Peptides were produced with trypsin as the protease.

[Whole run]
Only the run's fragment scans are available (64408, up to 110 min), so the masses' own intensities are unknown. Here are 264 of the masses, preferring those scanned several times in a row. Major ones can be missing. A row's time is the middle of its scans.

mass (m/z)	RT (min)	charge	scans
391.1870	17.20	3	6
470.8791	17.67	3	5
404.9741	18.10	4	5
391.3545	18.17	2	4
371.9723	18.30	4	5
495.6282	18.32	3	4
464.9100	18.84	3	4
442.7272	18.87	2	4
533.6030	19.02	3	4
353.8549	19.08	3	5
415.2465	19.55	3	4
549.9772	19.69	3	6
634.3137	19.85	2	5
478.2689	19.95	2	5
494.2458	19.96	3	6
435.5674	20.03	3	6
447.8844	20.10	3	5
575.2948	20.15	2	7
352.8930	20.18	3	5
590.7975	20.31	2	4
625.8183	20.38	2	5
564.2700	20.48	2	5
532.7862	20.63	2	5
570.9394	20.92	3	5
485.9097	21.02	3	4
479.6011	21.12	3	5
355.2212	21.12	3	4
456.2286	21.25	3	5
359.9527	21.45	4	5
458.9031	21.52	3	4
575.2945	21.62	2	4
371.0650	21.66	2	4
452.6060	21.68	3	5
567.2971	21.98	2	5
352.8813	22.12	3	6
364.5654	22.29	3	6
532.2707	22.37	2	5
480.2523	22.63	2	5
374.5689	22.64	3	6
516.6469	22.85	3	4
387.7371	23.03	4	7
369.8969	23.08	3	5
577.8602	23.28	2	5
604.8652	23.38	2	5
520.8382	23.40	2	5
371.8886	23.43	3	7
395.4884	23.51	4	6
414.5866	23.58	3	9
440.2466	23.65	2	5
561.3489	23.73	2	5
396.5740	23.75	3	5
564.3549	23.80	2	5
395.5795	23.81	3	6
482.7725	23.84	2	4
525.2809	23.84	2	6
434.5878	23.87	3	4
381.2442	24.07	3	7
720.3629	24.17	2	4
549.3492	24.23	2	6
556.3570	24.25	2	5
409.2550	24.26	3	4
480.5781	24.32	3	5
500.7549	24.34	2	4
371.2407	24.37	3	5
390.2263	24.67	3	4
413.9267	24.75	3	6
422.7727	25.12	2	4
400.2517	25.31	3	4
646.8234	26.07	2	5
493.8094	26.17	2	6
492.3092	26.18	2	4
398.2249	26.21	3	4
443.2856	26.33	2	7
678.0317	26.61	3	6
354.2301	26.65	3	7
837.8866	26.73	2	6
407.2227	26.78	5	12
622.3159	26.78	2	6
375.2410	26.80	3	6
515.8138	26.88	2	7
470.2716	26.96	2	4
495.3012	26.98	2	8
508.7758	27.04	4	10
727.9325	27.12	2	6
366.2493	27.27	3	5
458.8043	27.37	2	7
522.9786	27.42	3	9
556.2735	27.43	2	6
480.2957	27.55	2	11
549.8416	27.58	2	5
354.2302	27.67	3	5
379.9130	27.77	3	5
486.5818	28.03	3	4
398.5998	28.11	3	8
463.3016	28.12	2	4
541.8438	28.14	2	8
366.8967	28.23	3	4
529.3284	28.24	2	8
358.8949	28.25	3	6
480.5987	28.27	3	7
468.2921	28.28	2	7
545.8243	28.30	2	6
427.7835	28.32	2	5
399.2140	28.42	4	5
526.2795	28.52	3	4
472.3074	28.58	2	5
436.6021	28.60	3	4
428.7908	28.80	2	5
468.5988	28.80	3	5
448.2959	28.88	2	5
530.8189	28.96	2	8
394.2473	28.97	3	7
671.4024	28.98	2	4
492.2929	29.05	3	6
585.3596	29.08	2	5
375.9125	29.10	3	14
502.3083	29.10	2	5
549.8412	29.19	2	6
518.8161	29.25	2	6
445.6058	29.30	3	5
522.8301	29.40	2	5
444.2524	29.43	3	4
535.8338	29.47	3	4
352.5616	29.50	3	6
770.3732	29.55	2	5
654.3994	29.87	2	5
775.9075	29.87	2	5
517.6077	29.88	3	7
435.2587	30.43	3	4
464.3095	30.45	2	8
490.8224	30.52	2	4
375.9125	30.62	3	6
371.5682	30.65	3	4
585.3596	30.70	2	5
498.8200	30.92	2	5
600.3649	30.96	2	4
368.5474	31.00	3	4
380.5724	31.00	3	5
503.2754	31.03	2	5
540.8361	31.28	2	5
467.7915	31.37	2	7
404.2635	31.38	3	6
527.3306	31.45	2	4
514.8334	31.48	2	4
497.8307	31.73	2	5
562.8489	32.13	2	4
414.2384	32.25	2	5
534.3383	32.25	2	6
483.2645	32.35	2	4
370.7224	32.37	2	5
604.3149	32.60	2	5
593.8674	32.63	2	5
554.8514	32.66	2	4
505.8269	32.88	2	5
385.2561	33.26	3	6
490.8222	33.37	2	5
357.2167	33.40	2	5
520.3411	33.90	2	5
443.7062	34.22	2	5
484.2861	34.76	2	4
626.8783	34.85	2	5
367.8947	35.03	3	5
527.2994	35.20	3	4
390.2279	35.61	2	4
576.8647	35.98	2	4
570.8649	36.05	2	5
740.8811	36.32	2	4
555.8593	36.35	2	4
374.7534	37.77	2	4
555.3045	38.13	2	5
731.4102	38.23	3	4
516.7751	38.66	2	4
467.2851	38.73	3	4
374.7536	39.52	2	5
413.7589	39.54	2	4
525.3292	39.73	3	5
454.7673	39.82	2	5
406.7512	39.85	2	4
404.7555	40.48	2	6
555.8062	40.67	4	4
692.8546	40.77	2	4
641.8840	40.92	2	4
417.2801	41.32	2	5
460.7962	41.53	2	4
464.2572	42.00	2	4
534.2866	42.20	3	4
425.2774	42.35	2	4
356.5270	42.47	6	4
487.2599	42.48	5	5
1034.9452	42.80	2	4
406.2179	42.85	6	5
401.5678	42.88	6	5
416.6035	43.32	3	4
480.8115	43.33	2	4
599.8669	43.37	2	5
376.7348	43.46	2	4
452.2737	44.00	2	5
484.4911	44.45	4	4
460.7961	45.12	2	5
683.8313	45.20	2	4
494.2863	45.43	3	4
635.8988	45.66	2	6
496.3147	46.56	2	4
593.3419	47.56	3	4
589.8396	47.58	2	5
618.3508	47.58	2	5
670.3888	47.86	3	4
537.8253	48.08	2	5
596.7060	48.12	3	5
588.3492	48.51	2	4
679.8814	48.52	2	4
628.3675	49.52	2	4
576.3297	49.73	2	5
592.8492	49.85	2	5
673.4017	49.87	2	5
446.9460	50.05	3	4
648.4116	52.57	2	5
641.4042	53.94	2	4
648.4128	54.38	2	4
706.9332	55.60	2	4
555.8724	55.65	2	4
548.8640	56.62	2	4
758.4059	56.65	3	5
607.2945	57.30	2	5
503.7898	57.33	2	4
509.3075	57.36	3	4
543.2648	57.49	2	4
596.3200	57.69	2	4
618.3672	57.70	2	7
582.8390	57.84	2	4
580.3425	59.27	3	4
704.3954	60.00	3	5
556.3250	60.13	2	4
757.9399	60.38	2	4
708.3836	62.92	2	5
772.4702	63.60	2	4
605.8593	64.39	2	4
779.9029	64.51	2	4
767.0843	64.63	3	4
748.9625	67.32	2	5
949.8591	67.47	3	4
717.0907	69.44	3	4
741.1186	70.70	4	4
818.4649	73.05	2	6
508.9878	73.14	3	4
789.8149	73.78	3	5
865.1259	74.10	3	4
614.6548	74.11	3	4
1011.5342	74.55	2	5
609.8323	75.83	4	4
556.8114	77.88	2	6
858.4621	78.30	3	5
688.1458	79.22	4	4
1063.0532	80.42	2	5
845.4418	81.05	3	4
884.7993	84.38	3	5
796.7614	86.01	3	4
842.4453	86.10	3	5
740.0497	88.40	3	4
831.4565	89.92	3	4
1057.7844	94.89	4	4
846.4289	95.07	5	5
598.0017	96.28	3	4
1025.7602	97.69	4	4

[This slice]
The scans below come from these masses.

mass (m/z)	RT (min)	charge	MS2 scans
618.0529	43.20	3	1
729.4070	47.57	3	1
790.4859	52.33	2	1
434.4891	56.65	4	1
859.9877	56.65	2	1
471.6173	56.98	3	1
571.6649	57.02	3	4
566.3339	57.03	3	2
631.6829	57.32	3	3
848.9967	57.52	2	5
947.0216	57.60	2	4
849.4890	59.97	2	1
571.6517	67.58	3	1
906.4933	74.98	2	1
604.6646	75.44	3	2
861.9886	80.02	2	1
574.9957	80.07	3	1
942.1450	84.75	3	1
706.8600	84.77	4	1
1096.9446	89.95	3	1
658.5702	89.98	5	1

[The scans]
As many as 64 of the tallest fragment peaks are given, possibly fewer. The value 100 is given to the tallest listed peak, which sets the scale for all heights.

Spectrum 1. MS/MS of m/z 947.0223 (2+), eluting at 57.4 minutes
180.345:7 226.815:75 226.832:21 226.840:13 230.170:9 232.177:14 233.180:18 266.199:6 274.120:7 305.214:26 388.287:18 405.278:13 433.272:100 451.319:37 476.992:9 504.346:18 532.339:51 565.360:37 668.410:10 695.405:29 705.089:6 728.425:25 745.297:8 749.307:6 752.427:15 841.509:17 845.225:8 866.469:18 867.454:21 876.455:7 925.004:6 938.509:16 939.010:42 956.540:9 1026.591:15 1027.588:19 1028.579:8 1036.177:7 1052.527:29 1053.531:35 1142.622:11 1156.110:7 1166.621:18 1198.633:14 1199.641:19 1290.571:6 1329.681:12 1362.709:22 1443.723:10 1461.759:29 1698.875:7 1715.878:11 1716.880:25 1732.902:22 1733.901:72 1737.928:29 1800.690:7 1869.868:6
Annotation: 451.32 y(1) +K[TMTpro], 565.36 y(2) +N, 728.43 y(3) +Y, 841.51 y(4) +L, 956.54 y(5) +N[Deamidated], 1027.59 y(6) +A, 1198.63 y(8) +GN, 433.27 b(1) +[TMTpro]-Q, 532.34 b(2) +V, 695.41 b(3) +Y, 752.43 b(4) +G, 866.47 b(5) +N, 1052.53 b(7) +AN[Deamidated], 1443.72 y(10)-NH3, 405.28 a(1), 504.35 a(2), 938.51 p-NH3^2, 305.21 intact tag, 1053.53 b(7) isotope, 1199.64 y(8) isotope
Top candidate: [TMTpro]-QVYGNAN[Deamidated]LYNK[TMTpro], 0.75; or [TMTpro]-QVYGN[Deamidated]ANLYNK[TMTpro], 0.25
Positional isomers that this scan does not fully resolve.

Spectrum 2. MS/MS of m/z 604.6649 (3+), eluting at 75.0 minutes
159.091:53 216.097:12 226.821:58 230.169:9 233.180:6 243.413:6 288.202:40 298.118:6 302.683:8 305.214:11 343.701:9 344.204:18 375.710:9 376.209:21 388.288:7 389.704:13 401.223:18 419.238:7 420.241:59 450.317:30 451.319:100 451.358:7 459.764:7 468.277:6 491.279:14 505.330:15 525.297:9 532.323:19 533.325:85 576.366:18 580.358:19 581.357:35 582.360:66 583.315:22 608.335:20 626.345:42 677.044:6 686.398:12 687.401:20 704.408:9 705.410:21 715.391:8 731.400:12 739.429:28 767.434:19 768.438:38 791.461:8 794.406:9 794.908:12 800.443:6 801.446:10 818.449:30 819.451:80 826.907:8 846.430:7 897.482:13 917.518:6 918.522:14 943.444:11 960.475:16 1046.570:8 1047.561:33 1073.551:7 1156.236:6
Annotation: 288.20 y(2) +IR, 731.40 y(6), 846.43 y(7) +D, 960.48 y(8) +N, 1073.55 y(9) +L, 468.28 b(1) +[TMTpro]-Y, 525.30 b(2) +G, 626.35 b(3) +T, 739.43 b(4) +I, 943.44 y(8)-NH3, 608.34 b(3)-H2O, 305.21 intact tag
Top candidate: [TMTpro]-YGTILNDNTLDIR, 0.45; or [TMTpro]-YGTIINDNTLDIR, 0.45
I/L variants: identical fragment masses.

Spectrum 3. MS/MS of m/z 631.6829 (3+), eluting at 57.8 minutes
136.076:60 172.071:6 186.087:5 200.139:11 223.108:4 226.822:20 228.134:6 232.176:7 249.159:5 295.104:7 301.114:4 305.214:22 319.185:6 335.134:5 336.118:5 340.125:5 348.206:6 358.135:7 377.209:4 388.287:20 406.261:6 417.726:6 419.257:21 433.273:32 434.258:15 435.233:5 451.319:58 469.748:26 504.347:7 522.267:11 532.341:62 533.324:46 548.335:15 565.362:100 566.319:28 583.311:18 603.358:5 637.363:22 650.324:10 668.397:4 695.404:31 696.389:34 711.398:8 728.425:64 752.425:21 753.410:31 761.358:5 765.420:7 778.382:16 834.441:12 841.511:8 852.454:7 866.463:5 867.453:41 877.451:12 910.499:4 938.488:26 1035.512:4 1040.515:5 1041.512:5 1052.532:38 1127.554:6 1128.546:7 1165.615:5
Annotation: 451.32 y(1) +K[TMTpro], 565.36 y(2) +N, 728.43 y(3) +Y, 841.51 y(4) +L, 433.27 b(1) +[TMTpro]-Q, 532.34 b(2) +V, 695.40 b(3) +Y, 752.43 b(4) +G, 867.45 b(5) +N[Deamidated], 938.49 b(6) +A, 1052.53 b(7) +N, 1165.62 b(8) +L, 548.34 y(2)-NH3, 711.40 y(3)-NH3, 1035.51 b(7)-NH3, 504.35 a(2), 910.50 a(6), 186.09 internal AN, 200.14 internal NL-CO, 228.13 internal NL, 301.11 internal N[Deamidated]AN, 336.12 internal YGN[Deamidated], 358.14 internal GN[Deamidated]AN, 136.08 imm(Y), 305.21 intact tag
Top candidate: [TMTpro]-QVYGN[Deamidated]ANLYNK[TMTpro], 0.60; or [TMTpro]-Q[Deamidated]VYGNANLYNK[TMTpro], 0.30
Positional isomers that this scan does not fully resolve.

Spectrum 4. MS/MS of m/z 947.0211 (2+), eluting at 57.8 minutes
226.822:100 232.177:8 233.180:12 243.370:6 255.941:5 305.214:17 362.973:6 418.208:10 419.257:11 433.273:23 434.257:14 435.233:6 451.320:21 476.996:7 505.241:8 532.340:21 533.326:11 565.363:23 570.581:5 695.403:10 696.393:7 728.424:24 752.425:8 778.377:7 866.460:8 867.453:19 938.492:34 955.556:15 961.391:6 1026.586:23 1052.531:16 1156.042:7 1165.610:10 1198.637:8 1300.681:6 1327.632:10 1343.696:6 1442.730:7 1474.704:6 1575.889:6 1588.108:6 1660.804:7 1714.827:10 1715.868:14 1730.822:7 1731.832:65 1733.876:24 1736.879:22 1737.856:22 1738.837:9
Annotation: 451.32 y(1) +K[TMTpro], 565.36 y(2) +N, 728.42 y(3) +Y, 955.56 y(5) +NL, 1026.59 y(6) +A, 1198.64 y(8) +GN[Deamidated], 433.27 b(1) +[TMTpro]-Q, 532.34 b(2) +V, 695.40 b(3) +Y, 752.43 b(4) +G, 867.45 b(5) +N[Deamidated], 938.49 b(6) +A, 1052.53 b(7) +N, 1165.61 b(8) +L, 1442.73 b(10) +YN, 505.24 internal NLYN, 305.21 intact tag
Top candidate: [TMTpro]-QVYGN[Deamidated]ANLYNK[TMTpro], 0.99

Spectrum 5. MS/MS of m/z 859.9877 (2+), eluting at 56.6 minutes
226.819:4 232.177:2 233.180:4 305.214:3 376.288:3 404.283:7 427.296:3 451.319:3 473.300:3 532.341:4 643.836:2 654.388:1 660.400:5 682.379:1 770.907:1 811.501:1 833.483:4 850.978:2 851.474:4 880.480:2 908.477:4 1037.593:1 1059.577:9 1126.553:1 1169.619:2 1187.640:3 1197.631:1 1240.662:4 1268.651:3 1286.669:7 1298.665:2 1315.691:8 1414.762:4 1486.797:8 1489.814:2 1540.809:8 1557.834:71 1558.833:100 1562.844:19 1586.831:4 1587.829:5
Annotation: 451.32 y(1) +K[TMTpro], 811.50 y(5), 1059.58 y(7) +PE[Cation:Na], 1187.64 y(8) +Q, 1315.69 y(9) +Q, 404.28 b(1) +[TMTpro]-V, 532.34 b(2) +Q, 660.40 b(3) +Q, 908.48 b(5) +PE[Cation:Na], 1197.63 b(8) +FAA, 1268.65 b(9) +A, 1169.62 y(8)-H2O, 1298.67 y(9)-NH3, 376.29 a(1), 880.48 a(5), 1240.66 a(9), 850.98 p-H2O^2, 851.47 p-NH3^2, 305.21 intact tag
Top candidate: [TMTpro]-VQQPEFAAAK[TMTpro] and a sodium ion in place of a proton (+21.982 Da), position not fixed by the fragments, 0.90

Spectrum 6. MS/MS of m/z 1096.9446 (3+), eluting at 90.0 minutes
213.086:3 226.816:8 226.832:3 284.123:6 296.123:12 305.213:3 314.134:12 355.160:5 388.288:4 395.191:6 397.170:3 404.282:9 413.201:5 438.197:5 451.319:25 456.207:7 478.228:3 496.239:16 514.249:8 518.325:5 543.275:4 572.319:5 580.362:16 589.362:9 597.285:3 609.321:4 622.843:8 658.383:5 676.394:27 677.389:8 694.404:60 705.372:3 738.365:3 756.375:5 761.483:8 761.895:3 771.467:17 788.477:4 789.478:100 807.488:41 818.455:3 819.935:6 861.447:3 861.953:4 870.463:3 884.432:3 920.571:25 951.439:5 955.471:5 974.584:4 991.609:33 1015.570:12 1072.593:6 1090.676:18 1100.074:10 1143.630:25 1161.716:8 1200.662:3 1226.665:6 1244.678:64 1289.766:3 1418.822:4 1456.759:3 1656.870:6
Annotation: 451.32 y(1) +K[TMTpro], 580.36 y(2) +E, 694.40 y(3) +N, 807.49 y(4) +I, 920.57 y(5) +L, 991.61 y(6) +A, 1090.68 y(7) +V, 1161.72 y(8) +A, 1289.77 y(9) +Q, 1418.82 y(10) +E, 404.28 b(1) +[TMTpro]-V, 518.33 b(2) +N, 589.36 b(3) +A, 676.39 b(4) +S, 789.48 b(5) +L, 1015.57 b(7) +PE, 1072.59 b(8) +G, 1143.63 b(9) +A, 1244.68 b(10) +T, 1456.76 b(12) +PD, 1656.87 b(14) +TV, 974.58 y(6)-NH3, 658.38 b(4)-H2O, 771.47 b(5)-H2O, 1226.67 b(10)-H2O, 761.48 a(5), 213.09 internal PD, 284.12 internal PEG, 296.12 internal TPD-H2O, 314.13 internal TPD, 355.16 internal PEGA, 413.20 internal PDTV, 456.21 internal PEGAT, 514.25 internal PDTVT, 305.21 intact tag
Top candidate: [TMTpro]-VNASLPEGATPDTVTLEQAVALINEK[TMTpro], 0.99

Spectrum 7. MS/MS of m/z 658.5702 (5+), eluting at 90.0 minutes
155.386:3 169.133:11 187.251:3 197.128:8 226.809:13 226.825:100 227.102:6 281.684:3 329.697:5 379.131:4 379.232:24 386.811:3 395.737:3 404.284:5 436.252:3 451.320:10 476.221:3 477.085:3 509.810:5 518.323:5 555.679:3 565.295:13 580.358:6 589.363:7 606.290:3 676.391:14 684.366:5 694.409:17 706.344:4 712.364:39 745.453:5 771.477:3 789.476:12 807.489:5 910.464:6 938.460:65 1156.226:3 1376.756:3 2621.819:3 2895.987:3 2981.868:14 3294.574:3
The same neutral mass as scan 6, in a different charge state and at about the same time. The peaks in common include scan 6's b(2), b(3), b(4), b(5), y(1), y(2), y(3) and y(4).
Annotation: 451.32 y(1) +K[TMTpro], 580.36 y(2) +E, 694.41 y(3) +N, 807.49 y(4) +I, 404.28 b(1) +[TMTpro]-V, 518.32 b(2) +N, 589.36 b(3) +A, 676.39 b(4) +S, 789.48 b(5) +L, 281.68 y(2)-H2O^2, 395.74 y(4)-NH3^2, 771.48 b(5)-H2O
Top candidate: [TMTpro]-VNASLPEGATPDTVTLEQAVALINEK[TMTpro], 0.90

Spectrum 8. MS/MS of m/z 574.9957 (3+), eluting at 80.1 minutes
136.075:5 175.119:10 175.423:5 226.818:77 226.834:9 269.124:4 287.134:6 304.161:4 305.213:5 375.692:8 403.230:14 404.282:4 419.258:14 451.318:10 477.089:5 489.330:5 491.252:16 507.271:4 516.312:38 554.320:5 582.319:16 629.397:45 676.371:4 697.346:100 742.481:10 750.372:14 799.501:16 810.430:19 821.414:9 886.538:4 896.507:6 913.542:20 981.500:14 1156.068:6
Annotation: 175.12 y(1) +R, 304.16 y(2) +E, 403.23 y(3) +V, 516.31 y(4) +L, 629.40 y(5) +I, 742.48 y(6) +L, 799.50 y(7) +G, 913.54 y(8) +N, 419.26 b(2) +[TMTpro]-GG, 582.32 b(3) +Y, 697.35 b(4) +D, 810.43 b(5) +I, 981.50 b(7) +NG, 287.13 y(2)-NH3, 554.32 a(3), 136.08 imm(Y), 305.21 intact tag
Top candidate: [TMTpro]-GGYDINGLILVER, 0.99

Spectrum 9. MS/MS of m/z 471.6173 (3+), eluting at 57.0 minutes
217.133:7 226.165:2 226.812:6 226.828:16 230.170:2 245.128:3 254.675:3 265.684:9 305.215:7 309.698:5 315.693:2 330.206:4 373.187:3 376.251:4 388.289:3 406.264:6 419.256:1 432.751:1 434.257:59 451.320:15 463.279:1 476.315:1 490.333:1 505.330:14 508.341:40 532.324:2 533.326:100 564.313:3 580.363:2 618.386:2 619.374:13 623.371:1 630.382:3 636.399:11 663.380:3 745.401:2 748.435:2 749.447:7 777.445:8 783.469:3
Annotation: 451.32 y(1) +K[TMTpro], 226.17 y(1)^2, 508.34 y(2) +G, 254.68 y(2)^2, 636.40 y(3) +Q, 783.47 y(4) +F, 434.26 b(1) +[TMTpro]-E, 533.33 b(2) +V, 630.38 b(3) +P, 777.45 b(4) +F, 490.33 y(2)-H2O, 618.39 y(3)-H2O, 619.37 y(3)-NH3, 406.26 a(1), 505.33 a(2), 749.45 a(4), 217.13 internal PF-CO, 245.13 internal PF, 373.19 internal PFQ, 305.22 intact tag
Top candidate: [TMTpro]-EVPFQGK[TMTpro], 0.99

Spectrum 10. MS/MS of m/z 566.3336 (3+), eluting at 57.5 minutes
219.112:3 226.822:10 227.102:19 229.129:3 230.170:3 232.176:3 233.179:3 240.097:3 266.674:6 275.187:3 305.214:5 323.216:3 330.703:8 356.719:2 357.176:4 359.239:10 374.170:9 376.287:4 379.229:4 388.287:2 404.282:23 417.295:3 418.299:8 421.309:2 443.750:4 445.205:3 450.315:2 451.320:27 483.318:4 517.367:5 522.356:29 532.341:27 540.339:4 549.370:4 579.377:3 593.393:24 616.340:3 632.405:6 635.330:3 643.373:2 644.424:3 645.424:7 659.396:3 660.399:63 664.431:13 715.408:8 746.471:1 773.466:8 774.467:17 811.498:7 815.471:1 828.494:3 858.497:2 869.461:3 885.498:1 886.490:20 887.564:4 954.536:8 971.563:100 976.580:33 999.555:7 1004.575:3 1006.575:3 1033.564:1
Against scan 5, this peptide measures about 21.98 Da lighter. Recurring here: scan 5's b(1), b(2), b(3), y(1) and y(5). Moved by the same mass: that scan's b(5) to 886.49.
Annotation: 451.32 y(1) +K[TMTpro], 522.36 y(2) +A, 593.39 y(3) +A, 664.43 y(4) +A, 811.50 y(5) +F, 404.28 b(1) +[TMTpro]-V, 532.34 b(2) +Q, 660.40 b(3) +Q, 886.49 b(5) +PE, 1033.56 b(6) +F, 643.37 b(3)-NH3, 869.46 b(5)-NH3, 376.29 a(1), 632.41 a(3), 858.50 a(5), 219.11 internal FA, 227.10 internal PE, 374.17 internal PEF, 445.21 internal PEFA, 305.21 intact tag
Top candidate: [TMTpro]-VQQPEFAAAK[TMTpro], 0.99

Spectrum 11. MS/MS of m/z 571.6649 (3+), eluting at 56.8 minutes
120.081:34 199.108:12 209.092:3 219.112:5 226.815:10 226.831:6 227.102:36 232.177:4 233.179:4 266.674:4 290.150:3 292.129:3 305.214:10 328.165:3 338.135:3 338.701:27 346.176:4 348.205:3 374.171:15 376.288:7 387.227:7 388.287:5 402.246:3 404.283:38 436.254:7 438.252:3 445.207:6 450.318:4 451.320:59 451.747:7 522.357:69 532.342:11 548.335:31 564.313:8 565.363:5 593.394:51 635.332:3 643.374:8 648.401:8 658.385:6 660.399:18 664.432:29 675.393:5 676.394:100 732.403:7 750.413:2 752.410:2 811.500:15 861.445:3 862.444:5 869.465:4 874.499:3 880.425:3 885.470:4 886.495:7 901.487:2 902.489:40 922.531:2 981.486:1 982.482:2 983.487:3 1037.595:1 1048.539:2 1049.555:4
Annotation: no assignments
Top candidate: no reliable match

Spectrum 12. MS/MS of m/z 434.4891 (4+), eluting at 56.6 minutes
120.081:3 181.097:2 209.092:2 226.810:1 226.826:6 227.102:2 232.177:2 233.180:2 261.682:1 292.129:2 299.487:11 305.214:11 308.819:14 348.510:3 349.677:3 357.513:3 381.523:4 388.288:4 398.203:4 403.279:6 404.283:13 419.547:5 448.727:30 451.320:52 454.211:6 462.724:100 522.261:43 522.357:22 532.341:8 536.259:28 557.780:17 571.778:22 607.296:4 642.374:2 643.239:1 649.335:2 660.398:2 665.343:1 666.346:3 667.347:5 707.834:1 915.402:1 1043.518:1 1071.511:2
Compared with scan 10, this peptide measures about 37.95 Da heavier. Shared peaks include scan 10's b(1), b(2), b(3), y(1) and y(2). Shifted by that mass: scan 10's b(6) to 1071.51.
Annotation: 451.32 y(1) +K[TMTpro], 522.36 y(2) +A, 261.68 y(2)^2, 404.28 b(1) +[TMTpro]-V, 532.34 b(2) +Q, 660.40 b(3) +Q, 1071.51 b(6) +PE[Cation:Ca]F, 1043.52 a(6), 120.08 imm(F), 305.21 intact tag
Top candidate: [TMTpro]-VQQPEFAAAK[TMTpro] and a calcium ion in place of two protons (+37.947 Da), position not fixed by the fragments, 0.90

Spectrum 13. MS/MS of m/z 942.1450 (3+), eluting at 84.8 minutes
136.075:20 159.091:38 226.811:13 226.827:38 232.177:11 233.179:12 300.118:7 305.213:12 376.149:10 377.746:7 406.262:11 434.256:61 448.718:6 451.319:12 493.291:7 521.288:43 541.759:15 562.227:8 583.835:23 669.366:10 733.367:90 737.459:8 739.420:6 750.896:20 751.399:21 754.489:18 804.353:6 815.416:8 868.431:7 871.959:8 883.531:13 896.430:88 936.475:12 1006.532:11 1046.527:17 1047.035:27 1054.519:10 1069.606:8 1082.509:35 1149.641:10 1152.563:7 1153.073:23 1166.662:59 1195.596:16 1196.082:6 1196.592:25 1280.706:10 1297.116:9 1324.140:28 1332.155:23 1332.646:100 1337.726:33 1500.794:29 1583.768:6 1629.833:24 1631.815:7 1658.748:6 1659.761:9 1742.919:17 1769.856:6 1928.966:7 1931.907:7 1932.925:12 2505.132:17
Annotation: 754.49 y(3) +FK[TMTpro]R, 377.75 y(3)^2, 883.53 y(4) +E, 1069.61 y(5) +W, 1166.66 y(6) +P, 583.84 y(6)^2, 1280.71 y(7) +N, 1337.73 y(8) +G, 669.37 y(8)^2, 1500.79 y(9) +Y, 750.90 y(9)^2, 1629.83 y(10) +E, 815.42 y(10)^2, 1742.92 y(11) +L, 871.96 y(11)^2, 1046.53 y(13)^2 +YW, 1152.56 y(15)^2 +PD, 1196.08 y(16)^2 +S, 434.26 b(1) +[TMTpro]-E, 521.29 b(2) +S, 733.37 b(4) +PD, 896.43 b(5) +Y, 1082.51 b(6) +W, 1195.60 b(7) +L, 1658.75 b(11), 737.46 y(3)-NH3, 1149.64 y(6)-NH3, 406.26 a(1), 493.29 a(2), 868.43 a(5), 1054.52 a(6), 936.48 p-NH3^3, 300.12 internal SPD, 376.15 internal PDY, 562.23 internal PDYW, 804.35 internal PDYWLE, 136.08 imm(Y), 159.09 imm(W), 305.21 intact tag, 751.40 y(9)^2 isotope, 1047.04 y(13)^2 isotope, 1659.76 b(11) isotope
Top candidate: [TMTpro]-ESPDYWLEYGNPWEFK[TMTpro]R, 0.99

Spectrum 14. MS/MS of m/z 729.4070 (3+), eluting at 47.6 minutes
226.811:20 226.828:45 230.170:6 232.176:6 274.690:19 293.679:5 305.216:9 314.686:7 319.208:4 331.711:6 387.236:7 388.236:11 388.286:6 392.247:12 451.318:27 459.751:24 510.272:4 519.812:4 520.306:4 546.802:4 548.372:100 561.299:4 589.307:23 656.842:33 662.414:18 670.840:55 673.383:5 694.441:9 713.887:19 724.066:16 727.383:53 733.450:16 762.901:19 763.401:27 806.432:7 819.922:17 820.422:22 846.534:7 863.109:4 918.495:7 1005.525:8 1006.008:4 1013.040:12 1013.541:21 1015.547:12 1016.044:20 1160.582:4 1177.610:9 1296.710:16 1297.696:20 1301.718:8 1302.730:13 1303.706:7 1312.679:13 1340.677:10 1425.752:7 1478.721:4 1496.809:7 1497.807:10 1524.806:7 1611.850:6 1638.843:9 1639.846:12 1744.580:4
Annotation: 451.32 y(1) +K[TMTpro], 548.37 y(2) +P, 274.69 y(2)^2, 662.41 y(3) +N, 331.71 y(3)^2, 733.45 y(4) +A, 846.53 y(5) +L, 392.25 b(1) +[TMTpro]-S, 918.50 b(6), 459.75 b(6)^2, 510.27 b(7)^2 +T, 1177.61 b(9) +TG, 589.31 b(9)^2, 1340.68 b(10) +Y, 670.84 b(10)^2, 727.38 b(11)^2 +L, 1524.81 b(12) +A, 762.90 b(12)^2, 1638.84 b(13) +N, 819.92 b(13)^2, 1160.58 b(9)-NH3, 1312.68 a(10), 1496.81 a(12), 305.22 intact tag, 763.40 b(12)^2 isotope, 820.42 b(13)^2 isotope, 1497.81 a(12) isotope, 1639.85 b(13) isotope
Top candidate: [TMTpro]-SRPTGDTTGYLANPK[TMTpro], 0.98

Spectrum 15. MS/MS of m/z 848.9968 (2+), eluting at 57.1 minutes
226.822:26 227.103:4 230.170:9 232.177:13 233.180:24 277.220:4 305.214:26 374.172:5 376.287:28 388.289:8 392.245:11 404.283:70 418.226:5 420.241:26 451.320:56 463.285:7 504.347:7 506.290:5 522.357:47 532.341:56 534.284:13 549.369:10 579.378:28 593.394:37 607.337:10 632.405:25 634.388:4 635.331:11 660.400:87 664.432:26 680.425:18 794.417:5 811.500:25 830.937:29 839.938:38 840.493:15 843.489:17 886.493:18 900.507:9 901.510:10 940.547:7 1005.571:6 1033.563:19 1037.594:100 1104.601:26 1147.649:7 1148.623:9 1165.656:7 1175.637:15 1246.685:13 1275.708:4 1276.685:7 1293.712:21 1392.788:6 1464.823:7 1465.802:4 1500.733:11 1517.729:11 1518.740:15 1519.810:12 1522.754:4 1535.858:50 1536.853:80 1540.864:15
The same neutral mass as scan 10, at another charge and at about the same time. Recurring here: scan 10's b(3), b(5), b(6), y(1), y(2), y(3), y(4) and y(5).
Annotation: 451.32 y(1) +K[TMTpro], 522.36 y(2) +A, 593.39 y(3) +A, 664.43 y(4) +A, 811.50 y(5) +F, 940.55 y(6) +E, 1037.59 y(7) +P, 1165.66 y(8) +Q, 1293.71 y(9) +Q, 404.28 b(1) +[TMTpro]-V, 532.34 b(2) +Q, 660.40 b(3) +Q, 886.49 b(5) +PE, 1033.56 b(6) +F, 1104.60 b(7) +A, 1175.64 b(8) +A, 1246.69 b(9) +A, 1147.65 y(8)-H2O, 1148.62 y(8)-NH3, 1275.71 y(9)-H2O, 1276.69 y(9)-NH3, 376.29 a(1), 504.35 a(2), 632.41 a(3), 1005.57 a(6), 227.10 internal PE, 374.17 internal PEF, 305.21 intact tag
Top candidate: [TMTpro]-VQQPEFAAAK[TMTpro], 0.99

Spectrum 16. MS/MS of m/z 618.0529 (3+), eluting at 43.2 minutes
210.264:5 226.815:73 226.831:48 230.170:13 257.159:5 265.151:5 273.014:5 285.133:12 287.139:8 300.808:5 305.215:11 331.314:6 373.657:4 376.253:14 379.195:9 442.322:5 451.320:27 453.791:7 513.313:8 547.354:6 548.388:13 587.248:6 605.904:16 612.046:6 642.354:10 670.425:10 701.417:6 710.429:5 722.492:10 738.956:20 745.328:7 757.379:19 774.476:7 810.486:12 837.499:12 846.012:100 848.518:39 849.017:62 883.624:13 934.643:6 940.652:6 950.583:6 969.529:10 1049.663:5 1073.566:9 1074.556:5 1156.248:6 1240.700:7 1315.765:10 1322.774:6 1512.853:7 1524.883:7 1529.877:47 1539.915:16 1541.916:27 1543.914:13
Annotation: 451.32 y(1) +K[TMTpro], 883.62 y(2) +K[TMTpro], 548.39 y(4)^2 +VI, 605.90 y(5)^2 +D, 670.43 y(6)^2 +E, 738.96 y(7)^2 +H, 376.25 b(1) +[TMTpro]-A, 513.31 b(2) +H, 257.16 b(2)^2, 642.35 b(3) +E, 757.38 b(4) +D, 379.20 b(4)^2, 969.53 b(6) +VI, 701.42 b(7)^2 +K[TMTpro], 612.05 p-H2O^3, 305.22 intact tag
Top candidate: [TMTpro]-AHEDVIK[TMTpro]K[TMTpro], 0.50; or [TMTpro]-AHEDVLK[TMTpro]K[TMTpro], 0.50
I/L variants: identical fragment masses.

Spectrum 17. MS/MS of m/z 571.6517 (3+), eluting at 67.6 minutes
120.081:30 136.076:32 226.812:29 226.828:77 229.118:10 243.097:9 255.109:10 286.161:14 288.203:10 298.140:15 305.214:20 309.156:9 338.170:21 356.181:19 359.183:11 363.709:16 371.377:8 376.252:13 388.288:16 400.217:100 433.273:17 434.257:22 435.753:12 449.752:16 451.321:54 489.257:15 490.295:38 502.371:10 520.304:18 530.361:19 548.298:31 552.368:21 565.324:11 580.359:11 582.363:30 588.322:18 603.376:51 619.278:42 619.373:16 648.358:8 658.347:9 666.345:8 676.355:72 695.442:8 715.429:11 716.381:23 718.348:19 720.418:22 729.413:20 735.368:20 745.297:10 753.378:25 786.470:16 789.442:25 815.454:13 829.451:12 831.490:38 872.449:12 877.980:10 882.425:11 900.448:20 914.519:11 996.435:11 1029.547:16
Annotation: 489.26 y(4), 588.32 y(5) +V, 716.38 y(6) +Q, 815.45 y(7) +V, 914.52 y(8) +V, 1029.55 y(9) +D, 434.26 b(1) +[TMTpro]-E, 286.16 b(2)^2 +H, 400.22 b(4)^2 +LD, 449.75 b(5)^2 +V, 305.21 intact tag
Top candidate: [TMTpro]-EHLDVVQVWAGR, 0.99
Looks chimeric with: [TMTpro]-GAGLLDYVNSENR/3 at m/z 571.30, with 433.27 b(2), 490.30 b(3), 603.38 b(4), 619.28 y(5), 718.35 y(6), 831.49 b(6), 996.44 y(8)

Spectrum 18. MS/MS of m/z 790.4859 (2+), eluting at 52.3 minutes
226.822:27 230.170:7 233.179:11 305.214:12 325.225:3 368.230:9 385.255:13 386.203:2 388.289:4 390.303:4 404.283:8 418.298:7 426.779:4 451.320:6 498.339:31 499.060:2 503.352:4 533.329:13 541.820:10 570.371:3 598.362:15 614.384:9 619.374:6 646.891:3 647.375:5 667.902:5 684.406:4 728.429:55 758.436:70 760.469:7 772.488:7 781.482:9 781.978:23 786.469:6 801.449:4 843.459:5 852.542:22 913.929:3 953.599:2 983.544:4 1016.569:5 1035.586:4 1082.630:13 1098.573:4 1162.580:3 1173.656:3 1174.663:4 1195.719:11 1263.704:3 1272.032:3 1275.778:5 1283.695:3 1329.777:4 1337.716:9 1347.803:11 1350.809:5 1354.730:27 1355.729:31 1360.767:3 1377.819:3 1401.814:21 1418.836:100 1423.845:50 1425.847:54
Annotation: 385.26 y(3) +PIR, 498.34 y(4) +L, 728.43 y(6) +TE, 843.46 y(7) +D, 852.54 b(2) +[TMTpro]-K[TMTpro]D, 953.60 b(3) +T, 1082.63 b(4) +E, 541.82 b(4)^2, 1195.72 b(5) +L, 598.36 b(5)^2, 646.89 b(6)^2 +P, 368.23 y(3)-NH3, 781.48 p-H2O^2, 781.98 p-NH3^2, 305.21 intact tag
Top candidate: [TMTpro]-K[TMTpro]DTELPIR, 0.98

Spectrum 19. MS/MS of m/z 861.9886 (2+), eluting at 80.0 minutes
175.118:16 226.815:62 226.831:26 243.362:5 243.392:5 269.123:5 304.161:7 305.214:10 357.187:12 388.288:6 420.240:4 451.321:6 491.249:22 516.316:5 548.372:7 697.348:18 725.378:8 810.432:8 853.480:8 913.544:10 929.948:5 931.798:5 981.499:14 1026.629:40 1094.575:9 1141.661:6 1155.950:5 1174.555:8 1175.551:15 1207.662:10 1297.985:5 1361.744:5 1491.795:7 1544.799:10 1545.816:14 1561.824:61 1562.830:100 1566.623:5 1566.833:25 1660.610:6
The same neutral mass as scan 8, at another charge and at about the same time. The peaks in common include scan 8's b(4), b(5), b(7), y(1), y(2), y(4) and y(8).
Annotation: 175.12 y(1) +R, 304.16 y(2) +E, 516.32 y(4) +LV, 913.54 y(8), 1026.63 y(9) +I, 1141.66 y(10) +D, 1361.74 y(12) +GY, 697.35 b(4), 810.43 b(5) +I, 981.50 b(7) +NG, 1094.58 b(8) +L, 1207.66 b(9) +I, 853.48 p-NH3^2, 305.21 intact tag
Top candidate: [TMTpro]-GGYDINGLILVER, 0.99

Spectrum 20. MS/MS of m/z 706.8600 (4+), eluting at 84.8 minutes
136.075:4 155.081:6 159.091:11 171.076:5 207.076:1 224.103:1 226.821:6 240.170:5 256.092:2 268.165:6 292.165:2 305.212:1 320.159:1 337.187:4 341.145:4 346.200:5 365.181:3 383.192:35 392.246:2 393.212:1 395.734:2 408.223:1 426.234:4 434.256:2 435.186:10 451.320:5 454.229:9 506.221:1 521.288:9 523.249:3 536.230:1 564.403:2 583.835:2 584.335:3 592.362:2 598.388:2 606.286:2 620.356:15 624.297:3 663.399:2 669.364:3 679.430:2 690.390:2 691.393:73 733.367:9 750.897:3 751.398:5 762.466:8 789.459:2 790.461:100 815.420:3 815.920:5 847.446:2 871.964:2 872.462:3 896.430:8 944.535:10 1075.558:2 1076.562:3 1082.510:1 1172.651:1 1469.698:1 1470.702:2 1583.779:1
The same neutral mass as scan 13, at another charge and at about the same time. The peaks in common include scan 13's b(4), b(5), b(6), y(6)^2, y(8)^2, y(9)^2, y(10)^2 and y(11)^2.
Annotation: 583.84 y(6)^2, 669.36 y(8)^2 +GN, 750.90 y(9)^2 +Y, 815.42 y(10)^2 +E, 871.96 y(11)^2 +L, 434.26 b(1) +[TMTpro]-E, 521.29 b(2) +S, 733.37 b(4) +PD, 896.43 b(5) +Y, 1082.51 b(6) +W, 1469.70 b(9)-H2O, 136.08 imm(Y), 159.09 imm(W), 305.21 intact tag, 751.40 y(9)^2 isotope, 815.92 y(10)^2 isotope, 872.46 y(11)^2 isotope, 1470.70 b(9)-H2O isotope
Top candidate: [TMTpro]-ESPDYWLEYGNPWEFK[TMTpro]R, 0.90

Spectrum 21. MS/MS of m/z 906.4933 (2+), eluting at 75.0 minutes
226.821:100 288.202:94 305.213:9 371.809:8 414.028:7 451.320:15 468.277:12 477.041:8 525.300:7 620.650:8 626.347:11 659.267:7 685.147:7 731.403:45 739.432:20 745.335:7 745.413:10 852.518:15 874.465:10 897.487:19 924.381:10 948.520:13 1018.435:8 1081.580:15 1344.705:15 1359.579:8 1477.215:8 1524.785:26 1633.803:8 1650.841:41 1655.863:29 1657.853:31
Annotation: 288.20 y(2) +IR, 731.40 y(6), 1344.71 y(12), 468.28 b(1) +[TMTpro]-Y, 525.30 b(2) +G, 626.35 b(3) +T, 739.43 b(4) +I, 852.52 b(5) +L, 1081.58 b(7) +ND, 1524.79 b(11), 897.49 p-H2O^2, 305.21 intact tag
Top candidate: [TMTpro]-YGTILNDNTLDIR, 0.50; or [TMTpro]-YGTIINDNTLDIR, 0.50
I/L variants: identical fragment masses.

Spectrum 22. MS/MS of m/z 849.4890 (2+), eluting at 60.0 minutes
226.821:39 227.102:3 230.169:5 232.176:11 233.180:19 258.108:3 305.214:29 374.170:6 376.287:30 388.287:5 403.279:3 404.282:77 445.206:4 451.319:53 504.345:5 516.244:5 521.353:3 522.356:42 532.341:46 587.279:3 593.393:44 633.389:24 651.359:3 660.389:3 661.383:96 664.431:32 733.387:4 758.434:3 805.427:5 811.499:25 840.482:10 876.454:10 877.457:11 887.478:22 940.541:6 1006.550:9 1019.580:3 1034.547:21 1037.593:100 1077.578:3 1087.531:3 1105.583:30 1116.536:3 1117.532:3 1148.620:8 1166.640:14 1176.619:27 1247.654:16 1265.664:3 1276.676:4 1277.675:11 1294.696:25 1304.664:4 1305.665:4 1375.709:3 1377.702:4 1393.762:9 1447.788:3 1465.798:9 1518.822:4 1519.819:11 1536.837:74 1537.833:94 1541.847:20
Compared with scan 15, the neutral mass is about 0.98 Da heavier. Shared peaks include scan 15's b(2), y(1), y(2), y(3), y(4), y(5), y(6) and y(7). Moved by the same mass: scan 15's b(3) to 661.38, b(5) to 887.48, b(6) to 1034.55, b(7) to 1105.58, b(8) to 1176.62.
Annotation: 451.32 y(1) +K[TMTpro], 522.36 y(2) +A, 593.39 y(3) +A, 664.43 y(4) +A, 811.50 y(5) +F, 940.54 y(6) +E, 1037.59 y(7) +P, 1166.64 y(8) +Q[Deamidated], 1294.70 y(9) +Q, 404.28 b(1) +[TMTpro]-V, 532.34 b(2) +Q, 661.38 b(3) +Q[Deamidated], 758.43 b(4) +P, 887.48 b(5) +E, 1034.55 b(6) +F, 1105.58 b(7) +A, 1176.62 b(8) +A, 1247.65 b(9) +A, 1019.58 y(7)-H2O, 1148.62 y(8)-H2O, 1276.68 y(9)-H2O, 1277.68 y(9)-NH3, 376.29 a(1), 504.35 a(2), 633.39 a(3), 1006.55 a(6), 840.48 p-H2O^2, 227.10 internal Q[Deamidated]P, 258.11 internal QQ[Deamidated], 374.17 internal PEF, 445.21 internal PEFA, 516.24 internal PEFAA, 587.28 internal PEFAAA, 305.21 intact tag
Top candidate: [TMTpro]-VQQ[Deamidated]PEFAAAK[TMTpro], 0.99

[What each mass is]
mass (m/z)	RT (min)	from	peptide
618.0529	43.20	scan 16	[TMTpro]-AHEDVIK[TMTpro]K[TMTpro] (I or L uncertain)
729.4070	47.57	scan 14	[TMTpro]-SRPTGDTTGYLANPK[TMTpro]
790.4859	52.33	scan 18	[TMTpro]-K[TMTpro]DTELPIR
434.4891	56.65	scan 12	[TMTpro]-VQQPEFAAAK[TMTpro] with a calcium ion in place of two protons (+37.947 Da); the site is not settled
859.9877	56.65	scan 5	[TMTpro]-VQQPEFAAAK[TMTpro] plus a sodium ion in place of a proton (+21.982 Da), site not determined
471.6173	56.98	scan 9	[TMTpro]-EVPFQGK[TMTpro]
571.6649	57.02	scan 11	not assigned
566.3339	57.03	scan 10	[TMTpro]-VQQPEFAAAK[TMTpro]
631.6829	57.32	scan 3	[TMTpro]-QVYGN[Deamidated]ANLYNK[TMTpro] (site uncertain)
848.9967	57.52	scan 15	[TMTpro]-VQQPEFAAAK[TMTpro]
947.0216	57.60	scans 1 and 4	[TMTpro]-QVYGN[Deamidated]ANLYNK[TMTpro]
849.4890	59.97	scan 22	[TMTpro]-VQQ[Deamidated]PEFAAAK[TMTpro]
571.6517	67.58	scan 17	[TMTpro]-EHLDVVQVWAGR
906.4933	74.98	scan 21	[TMTpro]-YGTILNDNTLDIR (I or L uncertain)
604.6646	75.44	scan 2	[TMTpro]-YGTILNDNTLDIR (I or L uncertain)
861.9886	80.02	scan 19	[TMTpro]-GGYDINGLILVER
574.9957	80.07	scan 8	[TMTpro]-GGYDINGLILVER
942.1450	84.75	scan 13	[TMTpro]-ESPDYWLEYGNPWEFK[TMTpro]R
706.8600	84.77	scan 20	[TMTpro]-ESPDYWLEYGNPWEFK[TMTpro]R
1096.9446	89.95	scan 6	[TMTpro]-VNASLPEGATPDTVTLEQAVALINEK[TMTpro]
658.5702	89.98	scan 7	[TMTpro]-VNASLPEGATPDTVTLEQAVALINEK[TMTpro]